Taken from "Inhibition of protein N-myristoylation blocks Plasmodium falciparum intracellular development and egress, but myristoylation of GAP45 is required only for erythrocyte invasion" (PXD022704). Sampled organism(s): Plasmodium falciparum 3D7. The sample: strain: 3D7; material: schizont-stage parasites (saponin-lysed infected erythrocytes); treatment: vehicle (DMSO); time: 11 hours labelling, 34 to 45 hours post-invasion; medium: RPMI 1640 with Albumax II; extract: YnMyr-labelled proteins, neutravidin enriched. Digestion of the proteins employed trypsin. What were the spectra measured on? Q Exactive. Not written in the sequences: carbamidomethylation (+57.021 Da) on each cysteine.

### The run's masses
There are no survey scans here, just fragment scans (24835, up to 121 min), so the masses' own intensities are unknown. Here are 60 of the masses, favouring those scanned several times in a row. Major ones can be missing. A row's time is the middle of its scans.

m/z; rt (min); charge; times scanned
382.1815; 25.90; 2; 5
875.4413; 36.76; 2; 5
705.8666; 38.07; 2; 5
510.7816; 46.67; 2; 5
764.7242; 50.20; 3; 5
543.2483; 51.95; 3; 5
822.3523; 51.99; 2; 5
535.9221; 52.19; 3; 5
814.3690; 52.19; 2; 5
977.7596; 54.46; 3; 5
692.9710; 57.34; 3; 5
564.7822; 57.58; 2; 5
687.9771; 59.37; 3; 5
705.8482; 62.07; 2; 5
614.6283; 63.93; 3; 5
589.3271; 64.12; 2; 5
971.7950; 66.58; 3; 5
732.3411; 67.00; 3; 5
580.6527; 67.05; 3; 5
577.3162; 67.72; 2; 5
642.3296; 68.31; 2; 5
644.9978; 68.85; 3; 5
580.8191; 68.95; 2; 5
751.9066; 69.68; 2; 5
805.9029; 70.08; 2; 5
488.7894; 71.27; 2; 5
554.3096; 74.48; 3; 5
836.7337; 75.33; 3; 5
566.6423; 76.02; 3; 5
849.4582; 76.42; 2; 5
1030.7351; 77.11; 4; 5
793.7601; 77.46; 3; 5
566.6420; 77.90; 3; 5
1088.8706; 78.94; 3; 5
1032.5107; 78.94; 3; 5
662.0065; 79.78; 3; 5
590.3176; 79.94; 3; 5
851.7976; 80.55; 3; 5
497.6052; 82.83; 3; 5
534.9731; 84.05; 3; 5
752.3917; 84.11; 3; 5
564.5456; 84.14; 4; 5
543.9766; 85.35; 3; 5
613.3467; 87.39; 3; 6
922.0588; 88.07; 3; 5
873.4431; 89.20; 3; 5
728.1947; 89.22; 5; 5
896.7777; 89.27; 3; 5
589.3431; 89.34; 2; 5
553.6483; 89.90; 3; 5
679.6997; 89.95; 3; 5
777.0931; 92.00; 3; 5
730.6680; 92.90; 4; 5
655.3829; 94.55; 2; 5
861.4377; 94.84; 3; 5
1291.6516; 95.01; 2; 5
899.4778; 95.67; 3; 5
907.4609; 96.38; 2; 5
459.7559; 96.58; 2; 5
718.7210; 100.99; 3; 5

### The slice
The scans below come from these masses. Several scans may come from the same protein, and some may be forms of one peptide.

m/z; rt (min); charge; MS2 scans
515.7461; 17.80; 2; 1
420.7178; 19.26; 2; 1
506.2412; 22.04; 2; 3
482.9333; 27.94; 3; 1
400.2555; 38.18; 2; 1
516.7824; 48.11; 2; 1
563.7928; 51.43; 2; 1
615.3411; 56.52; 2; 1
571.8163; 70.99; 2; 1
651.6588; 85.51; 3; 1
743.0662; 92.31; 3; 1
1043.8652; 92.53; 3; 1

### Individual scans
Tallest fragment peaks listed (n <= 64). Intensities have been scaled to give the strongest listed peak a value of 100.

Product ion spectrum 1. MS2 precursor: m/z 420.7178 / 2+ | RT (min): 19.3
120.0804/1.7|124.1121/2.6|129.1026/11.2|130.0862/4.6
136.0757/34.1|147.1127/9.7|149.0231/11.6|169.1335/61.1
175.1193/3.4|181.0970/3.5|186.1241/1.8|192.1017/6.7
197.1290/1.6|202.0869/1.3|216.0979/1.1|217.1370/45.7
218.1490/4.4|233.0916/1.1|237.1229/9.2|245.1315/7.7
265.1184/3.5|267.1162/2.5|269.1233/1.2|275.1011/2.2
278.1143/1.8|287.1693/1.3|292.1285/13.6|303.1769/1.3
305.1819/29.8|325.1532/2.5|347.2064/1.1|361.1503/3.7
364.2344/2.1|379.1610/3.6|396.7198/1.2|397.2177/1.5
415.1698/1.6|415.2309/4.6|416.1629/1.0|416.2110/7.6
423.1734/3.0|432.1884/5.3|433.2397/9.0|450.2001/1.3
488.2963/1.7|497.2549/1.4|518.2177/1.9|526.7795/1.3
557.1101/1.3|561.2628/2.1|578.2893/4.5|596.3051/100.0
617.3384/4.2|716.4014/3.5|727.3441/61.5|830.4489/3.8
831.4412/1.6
Fragment matches: 129.1026 -> y1-H2O+, 130.0862 -> y1-NH3+, 136.0757 -> imm(Y), 147.1127 -> y1+, 216.0979 -> internal-QS, 217.1370 -> a2+, 218.1490 -> y2+, 245.1315 -> b2+, 287.1693 -> y3-H2O+, 292.1285 -> internal-YQ, 305.1819 -> y3+, 361.1503 -> internal-YQS-H2O, 379.1610 -> internal-YQS, 415.2309 -> y4-H2O+, 416.2110 -> y4-NH3+, 433.2397 -> y4+, 450.2001 -> internal-YQSA, 578.2893 -> y5-H2O+, 596.3051 -> y5+, 727.3441 -> y6+
Rank 1: IMYQSAK (high)
Protein: Endoplasmin, putative (PF3D7_1222300, Q8I0V4)

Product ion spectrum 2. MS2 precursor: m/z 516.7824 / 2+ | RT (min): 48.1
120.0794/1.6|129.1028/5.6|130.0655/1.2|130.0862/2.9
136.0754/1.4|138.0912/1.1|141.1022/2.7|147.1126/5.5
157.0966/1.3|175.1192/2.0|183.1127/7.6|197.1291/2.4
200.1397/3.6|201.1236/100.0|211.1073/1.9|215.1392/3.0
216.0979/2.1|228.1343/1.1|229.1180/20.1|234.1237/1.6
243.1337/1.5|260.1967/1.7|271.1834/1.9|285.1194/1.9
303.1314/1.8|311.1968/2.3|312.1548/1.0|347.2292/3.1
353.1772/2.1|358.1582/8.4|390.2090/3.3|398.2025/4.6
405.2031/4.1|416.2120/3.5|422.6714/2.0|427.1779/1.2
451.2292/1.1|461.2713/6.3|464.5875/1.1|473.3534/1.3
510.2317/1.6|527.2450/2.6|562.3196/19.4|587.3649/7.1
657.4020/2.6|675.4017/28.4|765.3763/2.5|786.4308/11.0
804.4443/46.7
Fragment matches: 129.1028 -> y1-H2O+, 130.0862 -> y1-NH3+, 147.1126 -> y1+, 197.1291 -> internal-LT-H2O, 201.1236 -> a2+, 211.1073 -> b2-H2O+, 215.1392 -> internal-LT, 216.0979 -> internal-TN, 229.1180 -> b2+, 243.1337 -> internal-LE, 260.1967 -> y2+, 285.1194 -> internal-TNS-H2O, 303.1314 -> internal-TNS, 347.2292 -> y3+, 358.1582 -> b3+, 416.2120 -> internal-LTNS, 461.2713 -> y4+, 562.3196 -> y5+, 675.4017 -> y6+, 786.4308 -> y7-H2O+, 804.4443 -> y7+
Rank 1: DLELTNSIK (high)
Protein: Endoplasmin, putative (PF3D7_1222300, Q8I0V4)

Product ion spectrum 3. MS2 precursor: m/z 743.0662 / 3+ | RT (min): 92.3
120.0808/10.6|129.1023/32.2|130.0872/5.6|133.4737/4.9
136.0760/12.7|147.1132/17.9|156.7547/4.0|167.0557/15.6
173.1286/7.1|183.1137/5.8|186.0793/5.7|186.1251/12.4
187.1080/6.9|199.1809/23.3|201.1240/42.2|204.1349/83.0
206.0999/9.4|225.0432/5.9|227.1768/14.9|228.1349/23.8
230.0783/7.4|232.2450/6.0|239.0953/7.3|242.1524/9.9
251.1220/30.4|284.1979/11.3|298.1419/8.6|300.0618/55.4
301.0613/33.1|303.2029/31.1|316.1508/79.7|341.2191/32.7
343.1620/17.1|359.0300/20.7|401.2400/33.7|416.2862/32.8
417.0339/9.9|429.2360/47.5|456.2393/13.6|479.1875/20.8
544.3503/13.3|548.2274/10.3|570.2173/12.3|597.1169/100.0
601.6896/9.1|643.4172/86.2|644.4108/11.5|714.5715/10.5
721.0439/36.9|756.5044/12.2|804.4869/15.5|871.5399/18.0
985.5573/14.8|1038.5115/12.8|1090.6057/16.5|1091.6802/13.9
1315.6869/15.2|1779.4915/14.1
Fragment matches: 129.1023 -> y1-H2O+, 130.0872 -> y1-NH3+, 147.1132 -> y1+, 173.1286 -> a2+, 183.1137 -> b2-H2O+, 186.1251 -> y2-H2O+, 187.1080 -> y2-NH3+, 199.1809 -> internal-IL-CO, 201.1240 -> b2+, 204.1349 -> y2+, 227.1768 -> internal-IL, 228.1349 -> internal-LN, 230.0783 -> internal-ND, 242.1524 -> internal-LQ, 298.1419 -> b3-H2O+, 303.2029 -> y3+, 316.1508 -> b3+, 341.2191 -> internal-IVQ, 343.1620 -> internal-DLN, 401.2400 -> a4+, 416.2862 -> y4+, 429.2360 -> b4+, 544.3503 -> y5+, 643.4172 -> y6+, 756.5044 -> y7+, 871.5399 -> y8+, 985.5573 -> y9+
Rank 1: ISDILQQESDLNDIVQLVGK (high)
Protein: V-type proton ATPase catalytic subunit A (vapA, Q76NM6)

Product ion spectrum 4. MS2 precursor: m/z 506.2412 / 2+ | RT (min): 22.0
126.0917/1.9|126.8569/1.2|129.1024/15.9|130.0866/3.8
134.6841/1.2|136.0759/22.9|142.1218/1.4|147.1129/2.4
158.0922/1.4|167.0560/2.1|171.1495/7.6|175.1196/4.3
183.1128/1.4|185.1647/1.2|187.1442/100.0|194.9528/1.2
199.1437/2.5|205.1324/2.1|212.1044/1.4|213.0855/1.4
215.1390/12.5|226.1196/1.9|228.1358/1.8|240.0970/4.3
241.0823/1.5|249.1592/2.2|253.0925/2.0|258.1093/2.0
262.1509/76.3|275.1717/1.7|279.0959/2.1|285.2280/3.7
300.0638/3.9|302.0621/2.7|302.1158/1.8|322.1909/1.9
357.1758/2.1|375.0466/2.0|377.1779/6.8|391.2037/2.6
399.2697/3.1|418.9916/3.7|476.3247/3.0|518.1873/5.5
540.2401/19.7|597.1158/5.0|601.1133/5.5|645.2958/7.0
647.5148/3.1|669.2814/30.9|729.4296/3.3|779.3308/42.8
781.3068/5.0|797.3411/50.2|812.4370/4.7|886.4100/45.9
Fragment matches: 136.0759 -> imm(Y), 158.0922 -> y1-NH3+, 175.1196 -> y1+, 187.1442 -> a2+, 215.1390 -> b2+, 240.0970 -> internal-QE-H2O, 258.1093 -> internal-QE, 262.1509 -> y2+, 279.0959 -> internal-YD, 377.1779 -> y3+, 540.2401 -> y4+, 669.2814 -> y5+, 779.3308 -> y6-H2O+, 797.3411 -> y6+
Rank 1: TLQEYDSR (high)
Protein: V-type proton ATPase catalytic subunit A (vapA, Q76NM6)

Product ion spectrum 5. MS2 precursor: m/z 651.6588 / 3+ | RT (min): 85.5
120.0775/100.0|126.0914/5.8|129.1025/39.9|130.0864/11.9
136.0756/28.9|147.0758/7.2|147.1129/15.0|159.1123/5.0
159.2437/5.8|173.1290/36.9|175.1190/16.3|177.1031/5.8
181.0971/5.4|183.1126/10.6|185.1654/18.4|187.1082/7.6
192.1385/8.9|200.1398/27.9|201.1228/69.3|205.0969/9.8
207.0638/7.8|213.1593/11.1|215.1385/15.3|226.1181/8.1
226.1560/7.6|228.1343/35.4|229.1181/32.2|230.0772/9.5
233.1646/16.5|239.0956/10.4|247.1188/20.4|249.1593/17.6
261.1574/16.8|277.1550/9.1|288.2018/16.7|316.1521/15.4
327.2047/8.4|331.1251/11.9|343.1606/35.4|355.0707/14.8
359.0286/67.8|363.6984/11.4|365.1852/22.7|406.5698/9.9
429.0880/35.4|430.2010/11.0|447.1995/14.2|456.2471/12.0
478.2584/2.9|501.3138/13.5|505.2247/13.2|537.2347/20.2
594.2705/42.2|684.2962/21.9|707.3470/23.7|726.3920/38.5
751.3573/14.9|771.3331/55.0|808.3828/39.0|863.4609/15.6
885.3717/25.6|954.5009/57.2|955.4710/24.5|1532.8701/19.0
Fragment matches: 129.1025 -> y1-H2O+, 130.0864 -> y1-NH3+, 147.1129 -> y1+, 200.1398 -> a2+, 228.1343 -> b2+, 261.1574 -> y2+, 343.1606 -> b3+, 456.2471 -> b4+, 505.2247 -> y4+, 751.3573 -> y6+, 808.3828 -> y7+
Rank 1: LNDIVTGGDIFGFVDENK (high)
Protein: V-type proton ATPase catalytic subunit A (vapA, Q76NM6)

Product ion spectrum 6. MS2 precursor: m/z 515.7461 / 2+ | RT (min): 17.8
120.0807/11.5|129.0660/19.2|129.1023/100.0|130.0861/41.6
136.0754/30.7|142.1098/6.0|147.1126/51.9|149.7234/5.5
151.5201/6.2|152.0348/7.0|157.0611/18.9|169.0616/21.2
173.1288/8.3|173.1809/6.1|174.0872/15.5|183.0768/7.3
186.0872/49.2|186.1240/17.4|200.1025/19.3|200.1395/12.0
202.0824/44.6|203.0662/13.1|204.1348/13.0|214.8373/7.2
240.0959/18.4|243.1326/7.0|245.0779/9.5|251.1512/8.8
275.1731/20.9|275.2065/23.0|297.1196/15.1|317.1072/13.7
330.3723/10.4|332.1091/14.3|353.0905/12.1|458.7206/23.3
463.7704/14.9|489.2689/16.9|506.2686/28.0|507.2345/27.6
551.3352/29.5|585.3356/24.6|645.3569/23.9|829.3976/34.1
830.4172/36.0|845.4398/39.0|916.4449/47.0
Fragment matches: 120.0807 -> imm(F), 129.1023 -> y1-H2O+, 130.0861 -> y1-NH3+, 136.0754 -> imm(Y), 147.1126 -> y1+, 174.0872 -> a2+, 202.0824 -> b2+, 275.2065 -> y2+, 317.1072 -> b3+, 332.1091 -> internal-SDE, 458.7206 -> y7++, 507.2345 -> precursor-NH3++, 585.3356 -> y4+, 829.3976 -> y6+, 916.4449 -> y7+
Rank 1: NSDEYFKK (high)
Protein: V-type proton ATPase catalytic subunit A (vapA, Q76NM6)

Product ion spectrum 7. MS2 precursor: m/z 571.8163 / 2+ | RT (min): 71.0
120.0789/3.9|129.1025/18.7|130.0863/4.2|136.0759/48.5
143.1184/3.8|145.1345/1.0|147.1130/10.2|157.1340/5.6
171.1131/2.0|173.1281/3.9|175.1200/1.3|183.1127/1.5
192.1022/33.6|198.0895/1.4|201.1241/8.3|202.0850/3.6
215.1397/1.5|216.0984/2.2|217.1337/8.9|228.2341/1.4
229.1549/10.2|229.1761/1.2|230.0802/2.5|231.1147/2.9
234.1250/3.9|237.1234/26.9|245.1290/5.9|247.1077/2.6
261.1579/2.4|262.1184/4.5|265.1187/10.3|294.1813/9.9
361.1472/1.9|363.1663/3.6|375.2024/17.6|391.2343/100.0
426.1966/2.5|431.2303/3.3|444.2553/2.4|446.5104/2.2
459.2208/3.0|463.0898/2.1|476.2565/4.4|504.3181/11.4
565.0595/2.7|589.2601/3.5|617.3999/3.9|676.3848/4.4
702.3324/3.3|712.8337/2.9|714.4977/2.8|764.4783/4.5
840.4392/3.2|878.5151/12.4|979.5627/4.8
Fragment matches: 120.0789 -> imm(F), 129.1025 -> y1-H2O+, 130.0863 -> y1-NH3+, 136.0759 -> imm(Y), 147.1130 -> y1+, 198.0895 -> internal-TN-H2O, 216.0984 -> internal-TN, 217.1337 -> internal-PF-CO, 234.1250 -> internal-NF-CO, 237.1234 -> a2+, 245.1290 -> internal-PF, 247.1077 -> b2-H2O+, 261.1579 -> internal-FL, 262.1184 -> internal-NF, 265.1187 -> b2+, 294.1813 -> y2+, 361.1472 -> b3-H2O+, 363.1663 -> internal-TNF, 375.2024 -> internal-NFL, 391.2343 -> y3+, 504.3181 -> y4+, 617.3999 -> y5+, 764.4783 -> y6+, 878.5151 -> y7+, 979.5627 -> y8+
Rank 1: YTNFLIPFK (high)
Protein: Secreted ookinete protein, putative (PF3D7_0108700, Q8I255)

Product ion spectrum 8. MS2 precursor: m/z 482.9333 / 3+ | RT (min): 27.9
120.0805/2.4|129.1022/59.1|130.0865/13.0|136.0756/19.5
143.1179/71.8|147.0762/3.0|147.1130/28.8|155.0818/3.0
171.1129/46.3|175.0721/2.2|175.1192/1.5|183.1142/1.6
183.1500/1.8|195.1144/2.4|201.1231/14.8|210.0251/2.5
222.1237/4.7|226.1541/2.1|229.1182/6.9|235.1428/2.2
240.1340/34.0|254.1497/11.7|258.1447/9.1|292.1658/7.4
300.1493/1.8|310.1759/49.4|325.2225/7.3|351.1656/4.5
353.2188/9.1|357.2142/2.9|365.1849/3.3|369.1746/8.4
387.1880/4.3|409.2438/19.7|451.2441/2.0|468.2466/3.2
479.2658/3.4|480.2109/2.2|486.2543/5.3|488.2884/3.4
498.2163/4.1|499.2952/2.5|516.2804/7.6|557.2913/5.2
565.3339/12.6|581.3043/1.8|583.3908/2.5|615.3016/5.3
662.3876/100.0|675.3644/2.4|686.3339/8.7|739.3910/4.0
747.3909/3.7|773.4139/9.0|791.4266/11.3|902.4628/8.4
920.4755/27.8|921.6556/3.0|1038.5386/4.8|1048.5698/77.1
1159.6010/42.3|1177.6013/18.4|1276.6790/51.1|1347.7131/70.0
Fragment matches: 129.1022 -> y1-H2O+, 130.0865 -> y1-NH3+, 136.0756 -> imm(Y), 143.1179 -> a2+, 147.0762 -> y2-NH3++, 147.1130 -> y1+, 155.0818 -> internal-PG, 171.1129 -> b2+, 201.1231 -> internal-VE-CO, 229.1182 -> internal-VE, 240.1340 -> internal-EK-H2O, 254.1497 -> internal-PGV, 258.1447 -> internal-EK, 292.1658 -> y2-H2O+, 310.1759 -> y2+, 353.2188 -> internal-PGVV, 357.2142 -> internal-VEK, 369.1746 -> internal-EKE-H2O, 387.1880 -> internal-EKE, 409.2438 -> y3+, 486.2543 -> internal-VEKE, 516.2804 -> internal-PGVVY, 565.3339 -> y5+, 662.3876 -> y6+, 773.4139 -> y7-H2O+, 791.4266 -> y7+, 902.4628 -> y8-H2O+, 920.4755 -> y8+, 1038.5386 -> b10+, 1048.5698 -> y9+, 1159.6010 -> y10-H2O+, 1177.6013 -> y10+, 1276.6790 -> y11+, 1347.7131 -> y12+
Rank 1: VAVEKEEPGVVYK (high)
Protein: V-type proton ATPase catalytic subunit A (vapA, Q76NM6)

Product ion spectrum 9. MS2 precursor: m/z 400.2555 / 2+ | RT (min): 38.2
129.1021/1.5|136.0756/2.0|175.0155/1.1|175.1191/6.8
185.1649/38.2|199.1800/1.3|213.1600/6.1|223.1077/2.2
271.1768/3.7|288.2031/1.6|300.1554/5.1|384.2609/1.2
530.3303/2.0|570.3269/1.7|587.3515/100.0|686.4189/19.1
Fragment matches: 175.1191 -> y1+, 185.1649 -> a2+, 213.1600 -> b2+, 271.1768 -> y2-NH3+, 288.2031 -> y2+, 300.1554 -> internal-GEI, 384.2609 -> y3-NH3+, 530.3303 -> y4+, 570.3269 -> y5-NH3+, 587.3515 -> y5+, 686.4189 -> y6+
Rank 1: LVGEIIR (high)
Protein: V-type proton ATPase catalytic subunit A (vapA, Q76NM6)

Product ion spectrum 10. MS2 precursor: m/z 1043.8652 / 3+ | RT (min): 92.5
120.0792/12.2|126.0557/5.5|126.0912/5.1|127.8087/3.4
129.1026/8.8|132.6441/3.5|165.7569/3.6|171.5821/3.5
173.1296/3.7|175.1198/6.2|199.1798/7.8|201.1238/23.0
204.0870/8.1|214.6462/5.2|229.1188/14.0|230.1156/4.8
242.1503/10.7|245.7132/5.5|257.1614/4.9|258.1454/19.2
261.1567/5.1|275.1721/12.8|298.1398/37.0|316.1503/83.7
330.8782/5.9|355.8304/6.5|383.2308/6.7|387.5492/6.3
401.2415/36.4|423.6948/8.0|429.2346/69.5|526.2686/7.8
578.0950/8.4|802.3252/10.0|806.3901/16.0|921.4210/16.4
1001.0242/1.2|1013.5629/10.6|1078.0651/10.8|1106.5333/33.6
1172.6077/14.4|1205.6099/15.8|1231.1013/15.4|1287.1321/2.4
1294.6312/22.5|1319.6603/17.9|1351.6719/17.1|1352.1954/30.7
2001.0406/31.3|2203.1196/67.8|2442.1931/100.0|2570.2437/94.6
Against scan 3, this peptide measures about 902.40 Da heavier. The peaks in common include scan 3's b2+, b3+ and b4+. Moved by the same mass: scan 3's y2+ to 1106.5333 (y10+ here), y3+ to 1205.6099 (y11+ here).
Fragment matches: 129.1026 -> y1-H2O+, 173.1296 -> a2+, 201.1238 -> b2+, 229.1188 -> internal-DI, 242.1503 -> internal-LQ, 257.1614 -> y2-H2O+, 258.1454 -> y2-NH3+, 275.1721 -> y2+, 298.1398 -> b3-H2O+, 316.1503 -> b3+, 401.2415 -> a4+, 429.2346 -> b4+, 806.3901 -> y7+, 921.4210 -> y8+, 1001.0242 -> y18++, 1106.5333 -> y10+, 1205.6099 -> y11+, 1294.6312 -> y23++, 2001.0406 -> y18+, 2203.1196 -> y20+, 2442.1931 -> y22-H2O+, 2570.2437 -> y23-H2O+
Rank 1: ISDILQQESDLNDIVQLVGKDSLSEDQK (fairly high)
Protein: V-type proton ATPase catalytic subunit A (vapA, Q76NM6)

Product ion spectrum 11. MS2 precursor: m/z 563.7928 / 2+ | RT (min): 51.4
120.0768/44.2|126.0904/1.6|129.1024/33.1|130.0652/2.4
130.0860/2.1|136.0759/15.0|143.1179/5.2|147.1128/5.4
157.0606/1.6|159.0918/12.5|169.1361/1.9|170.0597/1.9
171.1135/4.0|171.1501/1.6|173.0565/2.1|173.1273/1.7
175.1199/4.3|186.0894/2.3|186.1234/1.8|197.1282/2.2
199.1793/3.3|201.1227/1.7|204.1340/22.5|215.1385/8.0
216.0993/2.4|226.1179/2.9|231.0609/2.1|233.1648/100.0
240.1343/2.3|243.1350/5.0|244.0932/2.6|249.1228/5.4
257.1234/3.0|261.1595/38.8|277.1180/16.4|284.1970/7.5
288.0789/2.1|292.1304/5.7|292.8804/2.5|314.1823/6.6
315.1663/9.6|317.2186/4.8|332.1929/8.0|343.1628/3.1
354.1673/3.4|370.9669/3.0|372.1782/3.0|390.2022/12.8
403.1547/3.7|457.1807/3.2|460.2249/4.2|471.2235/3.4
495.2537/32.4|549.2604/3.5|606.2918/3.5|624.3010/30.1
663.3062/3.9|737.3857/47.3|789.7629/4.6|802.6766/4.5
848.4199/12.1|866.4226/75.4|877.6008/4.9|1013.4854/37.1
Fragment matches: 129.1024 -> y1-H2O+, 130.0860 -> y1-NH3+, 136.0759 -> imm(Y), 147.1128 -> y1+, 186.1234 -> y2-H2O+, 204.1340 -> y2+, 215.1385 -> internal-EL-CO, 233.1648 -> a2+, 243.1350 -> internal-EL, 249.1228 -> internal-FE-CO, 261.1595 -> b2+, 277.1180 -> internal-FE, 292.1304 -> internal-YQ, 314.1823 -> y3-H2O+, 315.1663 -> y3-NH3+, 332.1929 -> y3+, 354.1673 -> internal-ELE-H2O, 372.1782 -> internal-ELE, 390.2022 -> b3+, 495.2537 -> y4+, 606.2918 -> y5-H2O+, 624.3010 -> y5+, 737.3857 -> y6+, 848.4199 -> y7-H2O+, 866.4226 -> y7+, 1013.4854 -> y8+
Rank 1: IFELEYQGK (high)
Protein: V-type proton ATPase catalytic subunit A (vapA, Q76NM6)

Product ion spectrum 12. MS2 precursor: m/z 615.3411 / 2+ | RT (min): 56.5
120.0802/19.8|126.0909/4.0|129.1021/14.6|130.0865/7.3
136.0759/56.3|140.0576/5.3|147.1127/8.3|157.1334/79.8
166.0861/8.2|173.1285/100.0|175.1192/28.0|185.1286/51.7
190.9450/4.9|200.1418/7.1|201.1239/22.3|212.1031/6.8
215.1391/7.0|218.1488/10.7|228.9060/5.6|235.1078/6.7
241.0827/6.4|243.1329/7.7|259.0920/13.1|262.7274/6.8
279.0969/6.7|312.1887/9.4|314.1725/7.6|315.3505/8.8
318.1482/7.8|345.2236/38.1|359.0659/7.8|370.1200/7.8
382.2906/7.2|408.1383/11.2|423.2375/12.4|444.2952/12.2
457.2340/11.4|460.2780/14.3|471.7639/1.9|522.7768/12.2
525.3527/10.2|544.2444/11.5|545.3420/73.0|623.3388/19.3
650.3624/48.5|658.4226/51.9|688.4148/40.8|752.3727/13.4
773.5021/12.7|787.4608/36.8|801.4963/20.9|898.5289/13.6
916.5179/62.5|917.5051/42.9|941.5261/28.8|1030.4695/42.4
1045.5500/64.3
Fragment matches: 157.1334 -> a2+, 173.1285 -> internal-TV-CO, 175.1192 -> y1+, 185.1286 -> b2+, 201.1239 -> internal-TV, 215.1391 -> internal-IT, 241.0827 -> internal-EE-H2O, 243.1329 -> internal-LE, 259.0920 -> internal-EE, 314.1725 -> b3+, 345.2236 -> y3+, 444.2952 -> y4+, 545.3420 -> y5+, 658.4226 -> y6+, 787.4608 -> y7+, 916.5179 -> y8+, 1045.5500 -> y9+
Rank 1: ALEEEITVGLR (high)
Protein: V-type proton ATPase catalytic subunit A (vapA, Q76NM6)

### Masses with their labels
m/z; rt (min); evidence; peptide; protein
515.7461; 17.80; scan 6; NSDEYFKK; vapA
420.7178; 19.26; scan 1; IMYQSAK; Endoplasmin, putative (Q8I0V4)
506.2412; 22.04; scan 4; TLQEYDSR; vapA
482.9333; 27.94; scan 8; VAVEKEEPGVVYK; vapA
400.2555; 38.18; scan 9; LVGEIIR; vapA
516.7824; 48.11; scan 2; DLELTNSIK; Endoplasmin, putative (Q8I0V4)
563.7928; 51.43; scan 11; IFELEYQGK; vapA
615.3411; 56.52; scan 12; ALEEEITVGLR; vapA
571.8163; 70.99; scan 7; YTNFLIPFK; Secreted ookinete protein, putative (Q8I255)
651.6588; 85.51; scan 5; LNDIVTGGDIFGFVDENK; vapA
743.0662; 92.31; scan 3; ISDILQQESDLNDIVQLVGK; vapA
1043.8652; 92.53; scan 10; ISDILQQESDLNDIVQLVGKDSLSEDQK; vapA

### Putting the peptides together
- Scans 1 and 2: 2 peptides of Endoplasmin, putative (PF3D7_1222300, Q8I0V4). These scans cover residues 723-738 of its 821 residues.
- Scans 3, 4, 5, 6, 8, 9, 10, 11 and 12: 9 peptides of V-type proton ATPase catalytic subunit A (vapA, Q76NM6). These scans cover residues 4-16, 43-49, 136-153, 185-193, 473-500, 548-555, 585-592 and 596-606 of its 611 residues.